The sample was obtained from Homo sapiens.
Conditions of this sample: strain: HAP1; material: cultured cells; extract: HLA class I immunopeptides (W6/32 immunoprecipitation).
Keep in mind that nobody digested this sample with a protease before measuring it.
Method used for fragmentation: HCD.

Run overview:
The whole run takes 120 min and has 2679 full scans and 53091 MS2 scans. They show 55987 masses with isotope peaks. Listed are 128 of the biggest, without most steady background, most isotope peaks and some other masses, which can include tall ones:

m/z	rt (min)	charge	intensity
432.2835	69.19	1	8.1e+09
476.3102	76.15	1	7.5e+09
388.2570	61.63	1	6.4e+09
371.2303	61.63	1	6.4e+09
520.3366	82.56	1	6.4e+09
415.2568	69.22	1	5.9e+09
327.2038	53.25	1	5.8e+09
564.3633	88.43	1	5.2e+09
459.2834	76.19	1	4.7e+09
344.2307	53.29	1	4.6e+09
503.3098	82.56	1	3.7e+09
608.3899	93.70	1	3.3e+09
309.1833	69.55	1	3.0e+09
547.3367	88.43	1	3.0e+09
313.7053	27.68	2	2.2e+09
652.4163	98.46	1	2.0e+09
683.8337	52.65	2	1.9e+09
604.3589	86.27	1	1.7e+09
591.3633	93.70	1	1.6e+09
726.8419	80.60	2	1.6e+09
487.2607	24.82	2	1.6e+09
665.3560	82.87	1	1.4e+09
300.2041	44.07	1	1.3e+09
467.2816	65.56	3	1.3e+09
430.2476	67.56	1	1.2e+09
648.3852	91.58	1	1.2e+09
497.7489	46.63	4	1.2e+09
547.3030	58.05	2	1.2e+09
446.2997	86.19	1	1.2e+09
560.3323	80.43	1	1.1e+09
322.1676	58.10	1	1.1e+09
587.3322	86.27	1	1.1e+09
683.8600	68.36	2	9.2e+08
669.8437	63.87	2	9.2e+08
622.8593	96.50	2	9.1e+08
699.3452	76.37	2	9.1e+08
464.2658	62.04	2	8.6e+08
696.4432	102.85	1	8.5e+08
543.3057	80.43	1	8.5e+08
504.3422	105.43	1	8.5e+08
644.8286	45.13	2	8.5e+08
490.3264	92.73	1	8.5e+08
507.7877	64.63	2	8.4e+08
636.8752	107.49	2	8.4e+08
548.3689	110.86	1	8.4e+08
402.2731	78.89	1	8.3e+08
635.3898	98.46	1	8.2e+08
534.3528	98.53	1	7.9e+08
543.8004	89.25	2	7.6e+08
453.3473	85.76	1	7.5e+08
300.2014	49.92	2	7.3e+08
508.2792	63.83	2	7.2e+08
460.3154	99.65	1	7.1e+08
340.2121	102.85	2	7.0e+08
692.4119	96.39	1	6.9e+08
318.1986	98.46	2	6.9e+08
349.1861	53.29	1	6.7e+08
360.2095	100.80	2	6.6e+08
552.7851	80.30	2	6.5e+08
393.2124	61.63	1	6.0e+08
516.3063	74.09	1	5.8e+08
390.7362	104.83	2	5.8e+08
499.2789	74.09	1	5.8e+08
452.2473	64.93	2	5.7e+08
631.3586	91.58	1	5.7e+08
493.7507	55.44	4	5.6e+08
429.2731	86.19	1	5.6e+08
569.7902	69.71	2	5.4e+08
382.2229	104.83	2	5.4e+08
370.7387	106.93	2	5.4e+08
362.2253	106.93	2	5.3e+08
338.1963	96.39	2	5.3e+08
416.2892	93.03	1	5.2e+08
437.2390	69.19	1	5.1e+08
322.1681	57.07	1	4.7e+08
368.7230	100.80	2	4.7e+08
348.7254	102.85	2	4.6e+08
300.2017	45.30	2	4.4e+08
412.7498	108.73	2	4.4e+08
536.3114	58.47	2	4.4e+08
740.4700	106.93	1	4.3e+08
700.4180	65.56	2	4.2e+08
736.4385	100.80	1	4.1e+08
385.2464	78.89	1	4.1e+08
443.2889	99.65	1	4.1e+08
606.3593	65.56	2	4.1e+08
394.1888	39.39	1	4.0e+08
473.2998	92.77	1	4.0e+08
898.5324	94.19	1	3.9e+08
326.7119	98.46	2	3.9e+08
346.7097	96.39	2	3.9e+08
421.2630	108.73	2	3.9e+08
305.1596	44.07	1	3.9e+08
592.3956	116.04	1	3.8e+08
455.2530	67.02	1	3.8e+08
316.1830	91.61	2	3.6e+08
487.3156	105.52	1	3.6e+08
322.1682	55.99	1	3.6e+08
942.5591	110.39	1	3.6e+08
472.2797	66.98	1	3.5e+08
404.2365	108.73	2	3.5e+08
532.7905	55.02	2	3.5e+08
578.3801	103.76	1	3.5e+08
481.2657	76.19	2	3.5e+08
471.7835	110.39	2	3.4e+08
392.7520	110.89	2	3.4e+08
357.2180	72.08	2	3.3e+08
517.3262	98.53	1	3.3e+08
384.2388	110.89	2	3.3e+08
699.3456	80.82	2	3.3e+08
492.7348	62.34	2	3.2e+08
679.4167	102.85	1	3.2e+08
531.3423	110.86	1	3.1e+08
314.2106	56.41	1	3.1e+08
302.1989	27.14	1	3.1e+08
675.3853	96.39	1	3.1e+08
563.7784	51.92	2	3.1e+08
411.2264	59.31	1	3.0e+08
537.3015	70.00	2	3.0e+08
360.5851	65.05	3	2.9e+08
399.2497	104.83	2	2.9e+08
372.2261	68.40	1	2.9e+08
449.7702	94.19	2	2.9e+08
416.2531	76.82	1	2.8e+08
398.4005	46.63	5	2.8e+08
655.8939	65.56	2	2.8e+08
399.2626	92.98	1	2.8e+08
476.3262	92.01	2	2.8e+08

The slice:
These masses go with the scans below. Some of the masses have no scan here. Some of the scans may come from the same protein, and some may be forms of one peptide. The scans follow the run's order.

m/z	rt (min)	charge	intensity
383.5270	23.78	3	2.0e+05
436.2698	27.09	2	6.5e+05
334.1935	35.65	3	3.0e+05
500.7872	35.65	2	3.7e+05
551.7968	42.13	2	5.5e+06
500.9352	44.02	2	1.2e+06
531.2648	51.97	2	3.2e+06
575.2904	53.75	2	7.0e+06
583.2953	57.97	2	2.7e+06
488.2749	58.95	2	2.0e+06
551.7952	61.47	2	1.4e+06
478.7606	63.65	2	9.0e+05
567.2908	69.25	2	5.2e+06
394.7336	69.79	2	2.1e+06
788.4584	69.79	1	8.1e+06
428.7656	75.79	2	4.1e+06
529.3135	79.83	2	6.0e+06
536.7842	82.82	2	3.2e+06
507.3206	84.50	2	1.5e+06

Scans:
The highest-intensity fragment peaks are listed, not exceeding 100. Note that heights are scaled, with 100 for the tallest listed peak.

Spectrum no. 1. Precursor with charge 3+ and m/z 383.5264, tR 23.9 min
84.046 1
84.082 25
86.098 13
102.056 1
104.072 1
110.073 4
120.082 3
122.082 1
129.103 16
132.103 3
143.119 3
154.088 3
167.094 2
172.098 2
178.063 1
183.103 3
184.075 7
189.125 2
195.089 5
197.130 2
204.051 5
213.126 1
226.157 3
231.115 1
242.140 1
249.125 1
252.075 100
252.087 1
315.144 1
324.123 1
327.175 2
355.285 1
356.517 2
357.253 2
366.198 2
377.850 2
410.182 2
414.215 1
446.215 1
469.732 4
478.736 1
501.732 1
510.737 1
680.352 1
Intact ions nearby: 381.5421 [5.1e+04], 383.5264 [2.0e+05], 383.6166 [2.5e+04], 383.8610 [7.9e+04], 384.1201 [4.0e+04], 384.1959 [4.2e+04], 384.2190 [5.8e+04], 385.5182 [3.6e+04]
ID: KEFM[Oxidation]DRHGI
Confidence: fairly high
What each peak is: immonium E-H2O (84.05) | immonium K-NH3 (84.08) | immonium L/I (86.10) | immonium E (102.06) | immonium H (110.07) | immonium F (120.08) | y1 (132.10) | y2 (189.13) | precursor-NH3+++ (377.85) | y7-CH4SO++ (414.22) | y7++ (446.22) | y8-CH4SO++ (478.74) | y8-H2O++ (501.73) | y8++ (510.74) | y6-CH4SO (680.35)

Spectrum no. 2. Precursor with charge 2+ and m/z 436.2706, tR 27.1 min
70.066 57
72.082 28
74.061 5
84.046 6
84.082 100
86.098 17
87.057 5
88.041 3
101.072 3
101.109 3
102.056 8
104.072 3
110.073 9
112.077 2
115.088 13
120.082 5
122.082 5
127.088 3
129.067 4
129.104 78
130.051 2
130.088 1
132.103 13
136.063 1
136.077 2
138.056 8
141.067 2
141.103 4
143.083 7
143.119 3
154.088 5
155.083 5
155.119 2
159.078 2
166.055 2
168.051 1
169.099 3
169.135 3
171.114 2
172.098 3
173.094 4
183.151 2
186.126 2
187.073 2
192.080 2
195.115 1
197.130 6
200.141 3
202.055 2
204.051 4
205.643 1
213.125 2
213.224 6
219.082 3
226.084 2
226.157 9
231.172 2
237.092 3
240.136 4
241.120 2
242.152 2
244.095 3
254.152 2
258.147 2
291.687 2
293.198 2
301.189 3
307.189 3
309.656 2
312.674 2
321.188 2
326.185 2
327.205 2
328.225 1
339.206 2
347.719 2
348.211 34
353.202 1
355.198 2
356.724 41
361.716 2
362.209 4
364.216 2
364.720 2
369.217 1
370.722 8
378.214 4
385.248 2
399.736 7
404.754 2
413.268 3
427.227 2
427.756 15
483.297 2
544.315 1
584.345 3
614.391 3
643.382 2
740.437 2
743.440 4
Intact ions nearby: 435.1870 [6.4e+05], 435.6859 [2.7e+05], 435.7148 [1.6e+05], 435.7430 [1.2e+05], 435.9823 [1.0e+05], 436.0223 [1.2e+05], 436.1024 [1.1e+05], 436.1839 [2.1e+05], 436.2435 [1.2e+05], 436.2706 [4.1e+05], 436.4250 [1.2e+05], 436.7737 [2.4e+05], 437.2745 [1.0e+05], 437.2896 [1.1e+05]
ID: KEKTGPVL
Confidence: high
What each peak is: immonium P (70.07) | immonium V (72.08) | immonium T (74.06) | immonium E-H2O (84.05) | immonium K-NH3 (84.08) | immonium L/I (86.10) | a1 (101.11) | immonium E (102.06) | y1 (132.10) | y2 (231.17) | b2-H2O (240.14) | b2-NH3 (241.12) | internal GPV (254.15) | b2 (258.15) | b6-NH3++ (312.67) | b6++ (321.19) | y3 (328.23) | internal TGPV (355.20) | b7-H2O++ (361.72) | b7-NH3++ (362.21) | b3-NH3 (369.22) | b7++ (370.72) | y4 (385.25) | precursor-NH3++ (427.76) | b5 (544.32) | y6 (614.39) | b7 (740.44) | y7 (743.44)

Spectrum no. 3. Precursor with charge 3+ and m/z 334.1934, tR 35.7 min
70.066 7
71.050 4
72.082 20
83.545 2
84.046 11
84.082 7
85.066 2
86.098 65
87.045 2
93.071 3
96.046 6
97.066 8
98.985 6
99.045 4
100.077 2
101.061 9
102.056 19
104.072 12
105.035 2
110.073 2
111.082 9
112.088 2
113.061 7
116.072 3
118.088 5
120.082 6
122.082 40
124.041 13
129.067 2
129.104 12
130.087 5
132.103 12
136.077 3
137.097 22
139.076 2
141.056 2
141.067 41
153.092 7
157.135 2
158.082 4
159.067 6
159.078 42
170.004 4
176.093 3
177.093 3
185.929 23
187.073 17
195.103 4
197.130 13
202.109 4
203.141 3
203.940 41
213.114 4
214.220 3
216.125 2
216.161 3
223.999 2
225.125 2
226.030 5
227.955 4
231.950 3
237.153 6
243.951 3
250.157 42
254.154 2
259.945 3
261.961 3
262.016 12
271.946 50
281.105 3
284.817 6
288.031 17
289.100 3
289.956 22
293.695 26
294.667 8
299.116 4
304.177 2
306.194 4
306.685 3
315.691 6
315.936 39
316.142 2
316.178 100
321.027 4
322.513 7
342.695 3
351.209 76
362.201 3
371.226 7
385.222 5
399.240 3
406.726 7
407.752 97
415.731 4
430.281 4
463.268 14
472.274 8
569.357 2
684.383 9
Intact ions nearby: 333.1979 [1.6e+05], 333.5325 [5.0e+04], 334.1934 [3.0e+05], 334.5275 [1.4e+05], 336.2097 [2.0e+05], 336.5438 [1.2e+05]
ID: GEIDRARAI
Confidence: high
What each peak is: immonium E-H2O (84.05) | immonium L/I (86.10) | immonium E (102.06) | immonium R-NH3 (112.09) | y1 (132.10) | a2 (159.08) | b2 (187.07) | y2 (203.14) | y5++ (293.70) | y6-NH3++ (342.70) | y6++ (351.21) | internal IDR (385.22) | y7-NH3++ (399.24) | y7++ (407.75) | y4 (430.28) | y8-H2O++ (463.27) | y8++ (472.27) | y5-NH3 (569.36) | y6-NH3 (684.38)

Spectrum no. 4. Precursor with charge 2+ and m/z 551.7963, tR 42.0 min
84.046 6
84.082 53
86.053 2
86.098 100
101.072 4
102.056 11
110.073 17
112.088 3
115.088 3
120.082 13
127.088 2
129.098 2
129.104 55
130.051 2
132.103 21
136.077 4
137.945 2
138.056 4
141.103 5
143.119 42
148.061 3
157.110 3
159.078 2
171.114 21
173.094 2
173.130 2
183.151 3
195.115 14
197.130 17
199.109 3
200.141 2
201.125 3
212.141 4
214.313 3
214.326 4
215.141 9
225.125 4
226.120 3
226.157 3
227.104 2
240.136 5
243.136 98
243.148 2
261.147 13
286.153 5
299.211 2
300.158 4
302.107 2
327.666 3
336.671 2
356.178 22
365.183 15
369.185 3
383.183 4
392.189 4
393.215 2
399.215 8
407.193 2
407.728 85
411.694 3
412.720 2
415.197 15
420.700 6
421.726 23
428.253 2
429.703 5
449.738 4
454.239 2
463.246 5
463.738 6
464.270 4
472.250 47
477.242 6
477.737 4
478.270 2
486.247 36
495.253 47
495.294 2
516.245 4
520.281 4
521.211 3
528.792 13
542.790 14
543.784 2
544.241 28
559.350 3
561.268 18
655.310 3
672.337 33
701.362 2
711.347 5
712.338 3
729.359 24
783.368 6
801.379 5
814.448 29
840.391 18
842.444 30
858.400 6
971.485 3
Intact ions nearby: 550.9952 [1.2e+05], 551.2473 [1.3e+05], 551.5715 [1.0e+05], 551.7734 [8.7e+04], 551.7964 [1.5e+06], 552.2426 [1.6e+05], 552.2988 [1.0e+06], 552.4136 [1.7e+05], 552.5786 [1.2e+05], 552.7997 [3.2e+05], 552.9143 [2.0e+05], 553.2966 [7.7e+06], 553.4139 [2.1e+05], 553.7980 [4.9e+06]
ID: REEEKGIEL
Confidence: high
What each peak is: immonium E-H2O (84.05) | immonium K-NH3 (84.08) | immonium L/I (86.10) | immonium E (102.06) | immonium R-NH3 (112.09) | y1 (132.10) | internal GI-CO (143.12) | internal GI (171.11) | y2-H2O (243.14) | y2 (261.15) | b2 (286.15) | internal KGI (299.21) | internal GIE (300.16) | b5-H2O++ (327.67) | b5++ (336.67) | b6-H2O++ (356.18) | b6++ (365.18) | b7-H2O++ (412.72) | b3 (415.20) | b7++ (421.73) | internal EKGI (428.25) | b8-H2O++ (477.24) | b8-NH3++ (477.74) | b8++ (486.25) | a4 (516.25) | precursor-H2O++ (542.79) | b4 (544.24) | y5 (559.35) | b5-NH3 (655.31) | b5 (672.34) | a6 (701.36) | b6-H2O (711.35) | b6-NH3 (712.34) | b6 (729.36) | a7 (814.45) | b7 (842.44) | b8 (971.49)

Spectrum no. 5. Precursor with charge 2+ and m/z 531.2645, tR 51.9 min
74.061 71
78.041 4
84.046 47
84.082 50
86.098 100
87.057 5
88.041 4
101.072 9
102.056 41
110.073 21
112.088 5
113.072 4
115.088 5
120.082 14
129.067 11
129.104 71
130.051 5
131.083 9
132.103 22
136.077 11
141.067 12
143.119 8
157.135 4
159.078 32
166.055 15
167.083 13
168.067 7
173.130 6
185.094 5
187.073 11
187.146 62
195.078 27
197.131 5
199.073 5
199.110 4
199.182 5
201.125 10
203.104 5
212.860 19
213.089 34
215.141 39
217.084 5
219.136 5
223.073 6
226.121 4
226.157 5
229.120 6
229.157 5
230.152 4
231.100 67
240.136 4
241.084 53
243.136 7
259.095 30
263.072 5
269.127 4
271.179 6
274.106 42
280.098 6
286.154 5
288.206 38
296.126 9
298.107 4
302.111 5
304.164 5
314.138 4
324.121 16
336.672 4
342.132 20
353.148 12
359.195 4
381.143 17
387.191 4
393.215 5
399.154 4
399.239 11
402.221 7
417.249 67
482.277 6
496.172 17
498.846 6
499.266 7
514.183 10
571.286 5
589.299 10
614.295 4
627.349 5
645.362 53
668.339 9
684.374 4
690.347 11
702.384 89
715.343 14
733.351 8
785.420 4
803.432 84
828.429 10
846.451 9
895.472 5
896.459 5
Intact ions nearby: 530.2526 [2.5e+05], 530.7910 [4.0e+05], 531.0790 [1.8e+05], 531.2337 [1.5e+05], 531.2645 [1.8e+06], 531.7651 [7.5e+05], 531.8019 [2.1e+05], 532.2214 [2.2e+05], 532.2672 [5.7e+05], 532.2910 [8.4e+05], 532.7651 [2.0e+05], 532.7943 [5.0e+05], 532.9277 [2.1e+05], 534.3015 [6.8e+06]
ID: EETGDIERL
Confidence: high
What each peak is: immonium T (74.06) | immonium E-H2O (84.05) | immonium L/I (86.10) | immonium D (88.04) | a1 (102.06) | immonium R-NH3 (112.09) | internal TG-CO (131.08) | y1 (132.10) | internal TG-H2O (141.07) | internal TG (159.08) | internal DI-CO (201.13) | internal IE-CO (215.14) | internal DI (229.12) | a2 (231.10) | b2-H2O (241.08) | internal IE (243.14) | b2 (259.10) | y2-NH3 (271.18) | internal TGD (274.11) | internal ER (286.15) | y2 (288.21) | b3-H2O (342.13) | internal TGDI (387.19) | y7-H2O++ (393.22) | b4-H2O (399.15) | y3-H2O (399.24) | y7++ (402.22) | y3 (417.25) | b5-H2O (514.18) | y5-H2O (627.35) | y5 (645.36) | y6-H2O (684.37) | y6 (702.38) | y7-H2O (785.42) | y7 (803.43)

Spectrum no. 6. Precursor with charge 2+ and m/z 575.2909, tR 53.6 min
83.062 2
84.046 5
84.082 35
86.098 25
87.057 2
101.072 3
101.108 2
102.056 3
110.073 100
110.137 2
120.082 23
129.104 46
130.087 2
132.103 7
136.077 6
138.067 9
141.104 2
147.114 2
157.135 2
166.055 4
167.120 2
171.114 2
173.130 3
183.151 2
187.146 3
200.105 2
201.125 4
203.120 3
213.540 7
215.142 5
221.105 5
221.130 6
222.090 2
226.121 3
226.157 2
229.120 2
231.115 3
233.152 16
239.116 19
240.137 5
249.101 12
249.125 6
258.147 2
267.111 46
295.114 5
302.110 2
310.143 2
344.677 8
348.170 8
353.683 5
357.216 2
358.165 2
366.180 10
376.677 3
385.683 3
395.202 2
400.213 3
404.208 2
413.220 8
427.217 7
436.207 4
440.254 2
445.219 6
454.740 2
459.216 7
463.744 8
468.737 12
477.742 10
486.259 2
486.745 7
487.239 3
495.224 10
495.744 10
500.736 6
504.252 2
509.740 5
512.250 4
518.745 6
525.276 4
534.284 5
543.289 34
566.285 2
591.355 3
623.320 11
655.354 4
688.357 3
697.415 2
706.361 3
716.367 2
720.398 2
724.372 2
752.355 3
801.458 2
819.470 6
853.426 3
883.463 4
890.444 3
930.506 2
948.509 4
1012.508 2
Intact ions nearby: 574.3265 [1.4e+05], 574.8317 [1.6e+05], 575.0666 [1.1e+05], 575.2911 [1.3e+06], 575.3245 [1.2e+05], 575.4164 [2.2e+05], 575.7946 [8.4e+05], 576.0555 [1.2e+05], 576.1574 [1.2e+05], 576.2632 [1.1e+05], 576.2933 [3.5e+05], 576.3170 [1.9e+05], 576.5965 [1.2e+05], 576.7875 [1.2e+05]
ID: HEVEKM[Oxidation]FTL
Confidence: high
What each peak is: immonium E-H2O (84.05) | immonium K-NH3 (84.08) | immonium L/I (86.10) | immonium K (101.11) | immonium E (102.06) | immonium H (110.07) | immonium F (120.08) | y1 (132.10) | internal EV-CO (201.13) | y2-H2O (215.14) | internal FT-CO (221.13) | internal EV (229.12) | internal FT-H2O (231.12) | y2 (233.15) | a2 (239.12) | internal EK-H2O (240.14) | b2-H2O (249.10) | internal FT (249.13) | internal EK (258.15) | b2 (267.11) | internal M[Oxidation]F (295.11) | b3-H2O (348.17) | internal VEK (357.22) | internal EVE (358.17) | b3 (366.18) | b6-H2O++ (376.68) | b6++ (385.68) | b7++ (459.22) | internal EVEK (486.26) | b4 (495.22) | b8-H2O++ (500.74) | internal VEKM[Oxidation] (504.25) | b8++ (509.74) | precursor-CH4SO++ (543.29) | precursor-H2O++ (566.29) | y5-CH4SO (591.36) | b5 (623.32) | y5 (655.35) | b6-CH4SO (706.36) | y6-CH4SO (720.40) | y7-CH4SO (819.47) | b7-CH4SO (853.43) | y7 (883.46) | y8-CH4SO (948.51) | y8 (1012.51)

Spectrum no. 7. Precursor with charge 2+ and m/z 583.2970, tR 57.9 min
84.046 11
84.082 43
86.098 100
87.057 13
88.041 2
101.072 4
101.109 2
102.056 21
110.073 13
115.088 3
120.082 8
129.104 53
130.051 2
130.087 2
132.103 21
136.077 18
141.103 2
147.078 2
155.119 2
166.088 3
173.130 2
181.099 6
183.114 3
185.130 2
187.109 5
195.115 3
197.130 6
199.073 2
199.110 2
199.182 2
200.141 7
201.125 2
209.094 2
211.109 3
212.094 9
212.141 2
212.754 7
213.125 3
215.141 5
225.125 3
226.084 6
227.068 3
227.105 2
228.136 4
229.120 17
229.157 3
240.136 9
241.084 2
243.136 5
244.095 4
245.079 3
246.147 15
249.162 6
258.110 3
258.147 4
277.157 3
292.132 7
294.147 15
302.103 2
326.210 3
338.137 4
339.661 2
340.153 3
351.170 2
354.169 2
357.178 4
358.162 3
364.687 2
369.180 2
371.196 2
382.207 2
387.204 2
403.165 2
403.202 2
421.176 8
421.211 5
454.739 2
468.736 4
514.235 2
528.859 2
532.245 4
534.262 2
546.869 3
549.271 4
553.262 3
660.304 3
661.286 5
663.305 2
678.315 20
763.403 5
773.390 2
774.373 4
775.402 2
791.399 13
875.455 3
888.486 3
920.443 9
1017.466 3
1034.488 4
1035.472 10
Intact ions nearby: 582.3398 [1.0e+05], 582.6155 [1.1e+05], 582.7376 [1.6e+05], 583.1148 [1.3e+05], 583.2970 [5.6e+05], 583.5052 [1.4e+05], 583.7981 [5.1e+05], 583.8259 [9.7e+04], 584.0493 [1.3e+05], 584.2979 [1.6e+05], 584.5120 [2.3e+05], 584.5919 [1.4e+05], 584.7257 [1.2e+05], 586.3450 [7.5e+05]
ID: KEYQEIENL
Confidence: high
What each peak is: immonium E-H2O (84.05) | immonium K-NH3 (84.08) | immonium L/I (86.10) | immonium N (87.06) | immonium Q (101.07) | a1 (101.11) | immonium E (102.06) | y1 (132.10) | immonium Y (136.08) | internal EI-CO (215.14) | internal EI-H2O (225.13) | internal EN-H2O (226.08) | y2-H2O (228.14) | y2-NH3 (229.12) | b2-H2O (240.14) | internal EI (243.14) | internal EN (244.10) | y2 (246.15) | internal QE (258.11) | b2 (258.15) | internal YQ (292.13) | b5++ (339.66) | y3-H2O (357.18) | y3-NH3 (358.16) | internal QEI (371.20) | internal EYQ-H2O (403.17) | b3-H2O (403.20) | internal EYQ (421.18) | b3 (421.21) | b4-NH3 (532.25) | internal YQEI (534.26) | b4 (549.27) | b5-H2O (660.30) | b5-NH3 (661.29) | b5 (678.32) | a6 (763.40) | b6-H2O (773.39) | b6-NH3 (774.37) | b6 (791.40) | b7 (920.44) | b8-NH3 (1017.47) | b8 (1034.49)

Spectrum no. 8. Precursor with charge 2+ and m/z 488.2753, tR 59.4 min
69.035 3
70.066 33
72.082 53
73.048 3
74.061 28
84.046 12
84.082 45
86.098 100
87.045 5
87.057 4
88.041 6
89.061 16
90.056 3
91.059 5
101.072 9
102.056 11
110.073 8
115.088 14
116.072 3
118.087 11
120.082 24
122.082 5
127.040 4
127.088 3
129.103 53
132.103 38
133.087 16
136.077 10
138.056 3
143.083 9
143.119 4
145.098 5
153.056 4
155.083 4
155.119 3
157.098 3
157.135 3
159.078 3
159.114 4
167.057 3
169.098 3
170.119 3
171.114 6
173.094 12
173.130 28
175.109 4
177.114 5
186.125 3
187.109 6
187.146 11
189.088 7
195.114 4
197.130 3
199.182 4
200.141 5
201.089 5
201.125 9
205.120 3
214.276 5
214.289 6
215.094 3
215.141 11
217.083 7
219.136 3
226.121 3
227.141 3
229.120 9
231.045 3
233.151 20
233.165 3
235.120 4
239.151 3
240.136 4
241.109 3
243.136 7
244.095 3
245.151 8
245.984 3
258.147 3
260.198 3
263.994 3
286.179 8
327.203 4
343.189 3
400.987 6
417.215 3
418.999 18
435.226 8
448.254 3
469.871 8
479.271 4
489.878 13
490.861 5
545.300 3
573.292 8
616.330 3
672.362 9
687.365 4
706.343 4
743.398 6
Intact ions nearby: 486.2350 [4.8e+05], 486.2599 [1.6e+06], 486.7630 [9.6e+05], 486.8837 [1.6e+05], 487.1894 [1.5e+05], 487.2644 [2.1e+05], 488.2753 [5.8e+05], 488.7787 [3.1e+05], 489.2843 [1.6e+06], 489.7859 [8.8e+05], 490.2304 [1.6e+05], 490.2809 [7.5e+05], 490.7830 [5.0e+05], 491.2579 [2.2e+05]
ID: KEDTVVATL
Confidence: high
What each peak is: immonium V (72.08) | immonium T (74.06) | immonium E-H2O (84.05) | immonium K-NH3 (84.08) | immonium L/I (86.10) | immonium D (88.04) | immonium E (102.06) | y1 (132.10) | y2-H2O (215.14) | y2 (233.15) | b2-H2O (240.14) | b2 (258.15) | y3-H2O (286.18) | precursor-H2O++ (479.27) | a5 (545.30) | b5 (573.29) | b6 (672.36) | b7 (743.40)

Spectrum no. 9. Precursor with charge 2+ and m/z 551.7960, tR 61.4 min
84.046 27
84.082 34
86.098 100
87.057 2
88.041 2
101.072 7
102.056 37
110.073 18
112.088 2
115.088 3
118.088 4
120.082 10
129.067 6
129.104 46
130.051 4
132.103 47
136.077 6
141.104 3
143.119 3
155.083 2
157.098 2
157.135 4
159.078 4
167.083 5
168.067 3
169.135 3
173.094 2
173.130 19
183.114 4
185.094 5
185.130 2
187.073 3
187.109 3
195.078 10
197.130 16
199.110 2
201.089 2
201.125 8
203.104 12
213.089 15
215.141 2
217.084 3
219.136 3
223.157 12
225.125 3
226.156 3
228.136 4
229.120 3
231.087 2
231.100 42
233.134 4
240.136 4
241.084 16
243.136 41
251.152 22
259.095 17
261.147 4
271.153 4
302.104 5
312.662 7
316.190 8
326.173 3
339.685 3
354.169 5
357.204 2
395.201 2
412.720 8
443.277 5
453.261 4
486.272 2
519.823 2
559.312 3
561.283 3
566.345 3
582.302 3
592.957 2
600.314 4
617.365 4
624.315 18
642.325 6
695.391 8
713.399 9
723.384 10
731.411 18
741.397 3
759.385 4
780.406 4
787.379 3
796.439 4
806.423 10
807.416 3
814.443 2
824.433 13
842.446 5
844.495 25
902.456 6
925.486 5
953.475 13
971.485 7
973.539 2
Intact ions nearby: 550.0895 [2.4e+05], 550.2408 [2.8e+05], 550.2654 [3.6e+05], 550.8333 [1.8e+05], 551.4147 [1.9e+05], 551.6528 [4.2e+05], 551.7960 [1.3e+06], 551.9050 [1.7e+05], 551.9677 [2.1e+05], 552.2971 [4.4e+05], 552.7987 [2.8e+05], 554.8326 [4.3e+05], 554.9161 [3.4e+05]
ID: EELNRVTEL
Confidence: high
What each peak is: immonium E-H2O (84.05) | immonium L/I (86.10) | immonium N (87.06) | a1 (102.06) | immonium R-NH3 (112.09) | y1 (132.10) | internal VT-CO (173.13) | internal VT-H2O (183.11) | internal VT (201.13) | internal LN (228.14) | a2 (231.10) | b2-H2O (241.08) | y2-H2O (243.14) | b2 (259.10) | y2 (261.15) | internal NR (271.15) | b5-H2O++ (312.66) | b3-H2O (354.17) | y6-H2O++ (357.20) | b7-H2O++ (412.72) | internal RVTE (486.27) | y5 (617.37) | b5-H2O (624.32) | b5 (642.33) | y6-H2O (713.40) | b6-H2O (723.38) | y6 (731.41) | b6 (741.40) | a7 (814.44) | b7-H2O (824.43) | b7 (842.45) | y7 (844.50) | b8-H2O (953.48) | b8 (971.49) | y8 (973.54)

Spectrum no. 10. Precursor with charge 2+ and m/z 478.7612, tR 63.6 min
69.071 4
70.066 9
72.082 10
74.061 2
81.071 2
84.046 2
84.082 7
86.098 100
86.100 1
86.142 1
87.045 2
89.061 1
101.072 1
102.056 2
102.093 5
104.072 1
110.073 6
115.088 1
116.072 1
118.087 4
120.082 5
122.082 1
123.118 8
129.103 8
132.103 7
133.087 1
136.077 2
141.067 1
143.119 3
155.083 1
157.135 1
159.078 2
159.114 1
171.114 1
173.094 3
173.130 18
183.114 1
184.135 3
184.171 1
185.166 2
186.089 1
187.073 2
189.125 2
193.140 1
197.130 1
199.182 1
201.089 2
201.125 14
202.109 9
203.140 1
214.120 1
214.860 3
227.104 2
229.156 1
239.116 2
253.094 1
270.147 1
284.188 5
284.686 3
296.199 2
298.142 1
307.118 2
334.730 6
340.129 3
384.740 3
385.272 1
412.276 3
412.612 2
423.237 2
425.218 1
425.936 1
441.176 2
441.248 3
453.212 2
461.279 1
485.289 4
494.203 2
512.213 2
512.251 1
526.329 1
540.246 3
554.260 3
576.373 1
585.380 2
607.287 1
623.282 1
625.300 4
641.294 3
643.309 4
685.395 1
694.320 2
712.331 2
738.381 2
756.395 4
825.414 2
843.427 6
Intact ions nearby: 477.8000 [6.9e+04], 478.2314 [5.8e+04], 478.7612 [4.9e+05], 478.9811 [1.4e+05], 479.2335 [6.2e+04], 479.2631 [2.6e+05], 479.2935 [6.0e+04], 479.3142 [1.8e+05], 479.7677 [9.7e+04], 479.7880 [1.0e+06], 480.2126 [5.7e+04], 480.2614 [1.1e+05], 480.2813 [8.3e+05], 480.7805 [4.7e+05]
ID: ISISDHTAL
Confidence: high
What each peak is: immonium T (74.06) | immonium L/I (86.10) | immonium H (110.07) | y1 (132.10) | internal TA-H2O (155.08) | internal TA (173.09) | a2 (173.13) | b2-H2O (183.11) | b2 (201.13) | y2 (203.14) | internal HT (239.12) | internal DH (253.09) | b3-H2O (296.20) | internal SDH (340.13) | y4-H2O (423.24) | internal SDHT (441.18) | y4 (441.25) | internal ISDH (453.21) | y6-H2O (625.30) | y6 (643.31) | y7-H2O (738.38) | y7 (756.40) | b8 (825.41) | y8 (843.43)

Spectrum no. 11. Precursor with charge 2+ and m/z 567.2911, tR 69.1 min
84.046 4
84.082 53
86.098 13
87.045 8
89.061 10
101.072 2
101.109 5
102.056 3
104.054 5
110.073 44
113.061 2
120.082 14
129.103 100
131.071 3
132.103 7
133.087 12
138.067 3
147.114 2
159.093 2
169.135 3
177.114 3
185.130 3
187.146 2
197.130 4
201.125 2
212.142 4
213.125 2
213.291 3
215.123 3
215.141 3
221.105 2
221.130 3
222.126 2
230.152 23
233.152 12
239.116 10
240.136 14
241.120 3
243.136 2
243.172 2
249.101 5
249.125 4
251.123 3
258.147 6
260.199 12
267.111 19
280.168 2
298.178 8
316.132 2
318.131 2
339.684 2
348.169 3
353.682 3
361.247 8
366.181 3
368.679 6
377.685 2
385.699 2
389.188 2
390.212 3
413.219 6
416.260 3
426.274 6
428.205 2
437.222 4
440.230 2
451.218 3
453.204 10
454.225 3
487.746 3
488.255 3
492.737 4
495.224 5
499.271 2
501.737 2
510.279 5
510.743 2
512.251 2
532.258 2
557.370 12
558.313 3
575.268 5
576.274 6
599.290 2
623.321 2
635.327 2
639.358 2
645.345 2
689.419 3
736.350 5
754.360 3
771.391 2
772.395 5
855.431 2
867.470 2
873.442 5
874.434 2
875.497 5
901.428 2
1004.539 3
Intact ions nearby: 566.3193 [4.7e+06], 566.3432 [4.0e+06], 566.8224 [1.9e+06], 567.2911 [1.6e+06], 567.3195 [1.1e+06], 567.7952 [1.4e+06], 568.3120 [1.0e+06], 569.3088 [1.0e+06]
Compared with scan 6, this peptide measures about 16.00 Da lighter. Recurring here: scan 6's b2, b3, b4, b5, y1 and y2. Moved by the same mass, divided by the ion's charge: that scan's b6++ to 377.69, b7++ to 451.22, y5 to 639.36, y7 to 867.47.
ID: HEVEKMFTL
Confidence: high
What each peak is: immonium E-H2O (84.05) | immonium K-NH3 (84.08) | immonium L/I (86.10) | immonium K (101.11) | immonium E (102.06) | immonium M (104.05) | immonium H (110.07) | immonium F (120.08) | y1 (132.10) | y2-H2O (215.14) | y2 (233.15) | a2 (239.12) | b2-H2O (249.10) | b2 (267.11) | b3-H2O (348.17) | b3 (366.18) | b6-H2O++ (368.68) | b6++ (377.69) | internal EKM (389.19) | b7++ (451.22) | internal VEKM (488.26) | b8-H2O++ (492.74) | b4 (495.22) | b5 (623.32) | y5 (639.36) | b6-H2O (736.35) | b6 (754.36) | y7 (867.47) | a7 (873.44) | a7 iso1 (874.43) | b7 (901.43)
Looks chimeric with: KEWMPVTKL/2 at m/z 566.32, with b2 (258.15) | y2 (260.20) | y3 (361.25) | y5 (557.37) | b4 (575.27) | b6 (771.39)

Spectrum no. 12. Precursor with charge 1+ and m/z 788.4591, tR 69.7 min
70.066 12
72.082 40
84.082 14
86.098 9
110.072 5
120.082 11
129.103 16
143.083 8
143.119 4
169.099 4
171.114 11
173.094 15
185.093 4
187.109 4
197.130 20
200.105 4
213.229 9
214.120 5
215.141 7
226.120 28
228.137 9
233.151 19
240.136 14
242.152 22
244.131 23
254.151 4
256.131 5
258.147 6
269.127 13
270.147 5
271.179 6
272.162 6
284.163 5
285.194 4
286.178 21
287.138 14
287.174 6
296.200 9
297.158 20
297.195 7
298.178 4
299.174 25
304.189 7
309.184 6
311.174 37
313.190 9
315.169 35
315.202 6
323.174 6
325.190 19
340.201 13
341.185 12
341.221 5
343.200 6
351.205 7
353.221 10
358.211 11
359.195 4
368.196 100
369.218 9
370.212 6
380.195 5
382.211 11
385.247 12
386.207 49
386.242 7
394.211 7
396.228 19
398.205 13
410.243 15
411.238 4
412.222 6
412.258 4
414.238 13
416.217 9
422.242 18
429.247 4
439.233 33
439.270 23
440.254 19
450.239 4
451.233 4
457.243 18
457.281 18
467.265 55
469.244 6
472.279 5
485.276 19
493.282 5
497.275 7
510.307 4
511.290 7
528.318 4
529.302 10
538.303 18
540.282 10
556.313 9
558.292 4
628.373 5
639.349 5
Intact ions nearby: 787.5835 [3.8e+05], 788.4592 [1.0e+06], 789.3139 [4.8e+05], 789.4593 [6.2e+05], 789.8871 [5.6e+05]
ID: AAVGSVATL
Confidence: high
What each peak is: immonium V (72.08) | immonium L/I (86.10) | b2 (143.08) | y2-H2O (215.14) | internal VGS-H2O (226.12) | internal AVG (228.14) | y2 (233.15) | internal SVA-H2O (240.14) | b3 (242.15) | internal VGS (244.13) | internal VAT-H2O (254.15) | internal SVA (258.15) | a4 (271.18) | internal VAT (272.16) | y3-H2O (286.18) | b4 (299.17) | y3 (304.19) | internal AVGS (315.17) | internal VGSV (343.20) | a5 (358.21) | internal SVAT (359.20) | b5-H2O (368.20) | y4-H2O (385.25) | b5 (386.21) | a6 (457.28) | b6-H2O (467.27) | y5-H2O (472.28) | b6 (485.28) | a7 (528.32) | y6-H2O (529.30) | b7-H2O (538.30) | b7 (556.31) | y7-H2O (628.37) | b8-H2O (639.35)

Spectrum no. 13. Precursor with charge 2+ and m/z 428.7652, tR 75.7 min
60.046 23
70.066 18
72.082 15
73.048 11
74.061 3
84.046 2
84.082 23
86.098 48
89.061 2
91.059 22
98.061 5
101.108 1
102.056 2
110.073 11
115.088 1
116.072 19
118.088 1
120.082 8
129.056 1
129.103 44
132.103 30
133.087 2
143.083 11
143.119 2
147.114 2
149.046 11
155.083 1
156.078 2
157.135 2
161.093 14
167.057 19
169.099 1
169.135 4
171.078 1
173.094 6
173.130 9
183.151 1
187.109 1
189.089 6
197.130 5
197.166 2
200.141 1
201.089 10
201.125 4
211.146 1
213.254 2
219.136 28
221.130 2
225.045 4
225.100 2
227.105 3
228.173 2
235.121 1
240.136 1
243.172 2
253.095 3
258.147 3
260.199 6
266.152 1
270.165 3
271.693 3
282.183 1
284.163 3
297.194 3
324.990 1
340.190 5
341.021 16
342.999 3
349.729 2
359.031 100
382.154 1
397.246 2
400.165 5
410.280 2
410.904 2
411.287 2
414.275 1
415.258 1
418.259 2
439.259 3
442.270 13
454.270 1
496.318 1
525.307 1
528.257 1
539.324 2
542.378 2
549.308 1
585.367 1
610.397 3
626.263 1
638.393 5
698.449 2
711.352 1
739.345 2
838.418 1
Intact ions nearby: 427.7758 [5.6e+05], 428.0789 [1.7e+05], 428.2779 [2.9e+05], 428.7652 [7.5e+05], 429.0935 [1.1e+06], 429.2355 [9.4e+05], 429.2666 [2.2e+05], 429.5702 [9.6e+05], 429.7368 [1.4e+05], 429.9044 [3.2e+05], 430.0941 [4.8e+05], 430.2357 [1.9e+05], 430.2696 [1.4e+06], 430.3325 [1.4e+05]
ID: KEALPVSL
Confidence: high
What each peak is: immonium S (60.05) | immonium P (70.07) | immonium V (72.08) | immonium E-H2O (84.05) | immonium K-NH3 (84.08) | immonium L/I (86.10) | a1 (101.11) | immonium E (102.06) | y1 (132.10) | y2-H2O (201.13) | y2 (219.14) | b2-H2O (240.14) | b2 (258.15) | internal PVS-H2O (266.15) | b5++ (270.17) | internal ALP (282.18) | internal PVS (284.16) | y4-H2O (397.25) | a4 (414.28) | y4 (415.26) | b4 (442.27) | b5 (539.32) | a6 (610.40) | b6 (638.39)

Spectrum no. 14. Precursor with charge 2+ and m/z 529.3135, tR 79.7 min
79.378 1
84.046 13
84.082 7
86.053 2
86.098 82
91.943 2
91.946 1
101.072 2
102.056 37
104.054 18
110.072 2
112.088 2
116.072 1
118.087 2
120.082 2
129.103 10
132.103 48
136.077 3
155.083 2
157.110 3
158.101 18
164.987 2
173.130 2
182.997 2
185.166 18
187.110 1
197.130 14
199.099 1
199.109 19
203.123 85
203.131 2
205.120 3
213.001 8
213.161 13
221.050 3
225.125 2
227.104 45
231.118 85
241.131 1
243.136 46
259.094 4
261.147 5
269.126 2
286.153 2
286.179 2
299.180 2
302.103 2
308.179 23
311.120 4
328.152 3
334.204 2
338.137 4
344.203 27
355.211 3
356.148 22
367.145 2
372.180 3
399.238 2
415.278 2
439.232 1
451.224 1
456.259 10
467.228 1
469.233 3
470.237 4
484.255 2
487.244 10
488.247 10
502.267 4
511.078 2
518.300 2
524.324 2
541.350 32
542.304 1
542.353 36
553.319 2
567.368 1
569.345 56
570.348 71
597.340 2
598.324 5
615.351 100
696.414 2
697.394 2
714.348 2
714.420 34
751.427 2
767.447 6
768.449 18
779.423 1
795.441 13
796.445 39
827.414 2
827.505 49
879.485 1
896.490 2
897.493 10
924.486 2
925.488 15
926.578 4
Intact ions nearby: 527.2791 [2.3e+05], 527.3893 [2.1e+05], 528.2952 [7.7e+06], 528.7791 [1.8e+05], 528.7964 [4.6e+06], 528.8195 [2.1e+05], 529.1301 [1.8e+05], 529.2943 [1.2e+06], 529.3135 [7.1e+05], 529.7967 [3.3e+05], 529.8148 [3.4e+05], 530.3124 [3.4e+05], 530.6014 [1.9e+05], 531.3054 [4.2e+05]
ID: MVIVPTREL
Confidence: high
What each peak is: immonium E-H2O (84.05) | immonium L/I (86.10) | immonium E (102.06) | immonium M (104.05) | immonium R-NH3 (112.09) | y1 (132.10) | internal VI-CO (185.17) | internal VP (197.13) | internal PT (199.11) | a2 (203.12) | internal VI (213.16) | b2 (231.12) | y2-H2O (243.14) | y2 (261.15) | y5++ (308.18) | b3 (344.20) | internal PTR (355.21) | b7++ (399.24) | internal PTRE (484.26) | y4 (518.30) | y5-H2O (597.34) | y5-NH3 (598.32) | y5 (615.35) | y6-H2O (696.41) | y6-NH3 (697.39) | y6 (714.42) | y7 (827.51) | y8 (926.58)
Looks chimeric with: RELGLPEEL/2 at m/z 528.30, with b2 (286.15) | b4 (456.26) | y4 (487.24) | b5 (569.35) | b7 (795.44) | b8 (924.49)

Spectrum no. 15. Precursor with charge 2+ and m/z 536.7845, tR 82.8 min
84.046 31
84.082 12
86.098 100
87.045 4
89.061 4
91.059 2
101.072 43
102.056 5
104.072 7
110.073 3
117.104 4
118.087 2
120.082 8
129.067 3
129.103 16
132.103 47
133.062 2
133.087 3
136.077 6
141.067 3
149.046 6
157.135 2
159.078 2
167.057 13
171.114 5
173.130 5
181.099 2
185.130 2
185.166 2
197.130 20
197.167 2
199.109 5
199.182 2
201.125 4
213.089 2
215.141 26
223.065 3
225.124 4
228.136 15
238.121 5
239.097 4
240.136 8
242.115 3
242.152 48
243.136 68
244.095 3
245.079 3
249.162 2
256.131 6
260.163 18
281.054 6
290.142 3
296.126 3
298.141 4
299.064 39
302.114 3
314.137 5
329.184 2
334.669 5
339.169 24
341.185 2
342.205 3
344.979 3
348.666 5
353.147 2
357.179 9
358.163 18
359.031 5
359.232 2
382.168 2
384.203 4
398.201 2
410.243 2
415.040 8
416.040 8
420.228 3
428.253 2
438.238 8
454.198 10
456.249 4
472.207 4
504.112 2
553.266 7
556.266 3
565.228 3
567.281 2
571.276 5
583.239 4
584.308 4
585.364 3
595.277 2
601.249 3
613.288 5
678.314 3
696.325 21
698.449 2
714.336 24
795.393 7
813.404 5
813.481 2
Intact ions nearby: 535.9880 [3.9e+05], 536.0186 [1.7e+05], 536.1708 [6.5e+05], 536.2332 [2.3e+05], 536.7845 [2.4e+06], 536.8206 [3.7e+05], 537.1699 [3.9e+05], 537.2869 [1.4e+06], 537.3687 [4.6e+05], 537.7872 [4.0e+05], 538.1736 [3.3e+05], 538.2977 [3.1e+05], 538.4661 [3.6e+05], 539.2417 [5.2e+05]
ID: LEDPTGTVQL
Confidence: high
What each peak is: immonium E-H2O (84.05) | immonium L/I (86.10) | immonium Q (101.07) | immonium E (102.06) | y1 (132.10) | a2 (215.14) | b2-H2O (225.12) | internal PTG-H2O (238.12) | y2-H2O (242.15) | b2 (243.14) | internal PTG (256.13) | y2 (260.16) | internal DPT-H2O (296.13) | internal DPT (314.14) | internal TVQ (329.18) | y3-NH3 (342.21) | internal PTGT (357.18) | b3 (358.16) | y3 (359.23) | internal PTGTV (456.25) | b5 (556.27) | internal PTGTVQ (584.31) | b6-H2O (595.28) | b6 (613.29) | b7-H2O (696.33) | b7 (714.34) | b8-H2O (795.39) | b8 (813.40)

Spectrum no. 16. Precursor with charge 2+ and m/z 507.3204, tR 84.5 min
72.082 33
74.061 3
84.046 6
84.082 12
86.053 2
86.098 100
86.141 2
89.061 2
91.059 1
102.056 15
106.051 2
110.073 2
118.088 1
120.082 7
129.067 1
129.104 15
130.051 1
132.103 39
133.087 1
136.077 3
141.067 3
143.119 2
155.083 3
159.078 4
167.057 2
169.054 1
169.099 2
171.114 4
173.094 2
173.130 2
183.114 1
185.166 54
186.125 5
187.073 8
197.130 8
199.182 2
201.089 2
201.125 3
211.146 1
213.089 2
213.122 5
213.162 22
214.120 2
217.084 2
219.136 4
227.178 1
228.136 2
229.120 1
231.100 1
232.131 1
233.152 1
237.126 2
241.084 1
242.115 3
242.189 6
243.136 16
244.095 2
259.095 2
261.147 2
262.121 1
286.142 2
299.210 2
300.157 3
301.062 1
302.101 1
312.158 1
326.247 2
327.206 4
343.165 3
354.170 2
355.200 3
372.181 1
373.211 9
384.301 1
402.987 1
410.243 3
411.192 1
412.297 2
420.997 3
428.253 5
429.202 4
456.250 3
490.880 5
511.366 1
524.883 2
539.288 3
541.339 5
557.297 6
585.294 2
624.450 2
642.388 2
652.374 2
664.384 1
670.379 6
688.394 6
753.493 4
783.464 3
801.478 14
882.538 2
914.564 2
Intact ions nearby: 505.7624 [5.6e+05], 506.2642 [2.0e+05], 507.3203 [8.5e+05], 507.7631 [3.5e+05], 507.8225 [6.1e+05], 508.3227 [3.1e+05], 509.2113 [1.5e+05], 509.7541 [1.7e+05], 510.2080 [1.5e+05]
ID: VIIKGLEEI
Confidence: high
What each peak is: immonium V (72.08) | immonium E-H2O (84.05) | immonium K-NH3 (84.08) | immonium L/I (86.10) | immonium E (102.06) | y1 (132.10) | internal GL-CO (143.12) | internal GL (171.11) | a2 (185.17) | internal KG (186.13) | internal II-CO (199.18) | b2 (213.16) | internal II (227.18) | internal EE-CO (231.10) | internal EE-H2O (241.08) | internal IK (242.19) | y2-H2O (243.14) | internal EE (259.10) | y2 (261.15) | internal IKG (299.21) | internal GLE (300.16) | b3 (326.25) | y3-H2O (372.18) | internal IIKG (412.30) | internal KGLE (428.25) | internal GLEE (429.20) | b5 (511.37) | b6 (624.45) | y6-H2O (670.38) | y6 (688.39) | b7 (753.49) | y7-H2O (783.46) | y7 (801.48) | b8 (882.54) | y8 (914.56)

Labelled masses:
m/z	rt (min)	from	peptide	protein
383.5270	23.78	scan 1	KEFM[Oxidation]DRHGI	GART
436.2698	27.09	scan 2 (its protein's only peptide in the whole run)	KEKTGPVL	BIN3 (rests on one peptide)
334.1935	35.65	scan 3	GEIDRARAI	XAB2
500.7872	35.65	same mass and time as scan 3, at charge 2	GEIDRARAI	XAB2
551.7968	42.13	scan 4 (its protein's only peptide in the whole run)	REEEKGIEL	DGUOK (rests on one peptide)
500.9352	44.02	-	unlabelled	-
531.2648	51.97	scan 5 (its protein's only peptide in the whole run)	EETGDIERL	SIX3 (rests on one peptide)
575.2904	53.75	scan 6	HEVEKM[Oxidation]FTL	VPS33A
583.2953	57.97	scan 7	KEYQEIENL	ASDURF
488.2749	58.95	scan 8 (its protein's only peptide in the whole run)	KEDTVVATL	RET (rests on one peptide)
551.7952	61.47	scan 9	EELNRVTEL	KIF11
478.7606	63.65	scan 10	ISISDHTAL	GART
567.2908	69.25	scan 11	HEVEKMFTL	VPS33A
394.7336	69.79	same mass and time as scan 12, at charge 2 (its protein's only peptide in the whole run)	AAVGSVATL	ALKBH1 (rests on one peptide)
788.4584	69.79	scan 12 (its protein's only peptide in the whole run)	AAVGSVATL	ALKBH1 (rests on one peptide)
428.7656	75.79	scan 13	KEALPVSL	DDX20
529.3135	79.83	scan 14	MVIVPTREL	DDX6
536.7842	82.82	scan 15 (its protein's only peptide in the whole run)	LEDPTGTVQL	POLE2 (rests on one peptide)
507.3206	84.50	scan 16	VIIKGLEEI	KIF11

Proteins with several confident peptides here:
- Scans 1 and 10: 2 peptides of Trifunctional purine biosynthetic protein adenosine-3 (GART, P22102). These scans cover residues 50-58 and 111-119 of its 1010 residues.
- Scans 9 and 16: 2 peptides of Kinesin-like protein KIF11 (KIF11, P52732). These scans cover residues 194-202 and 431-439 of its 1056 residues.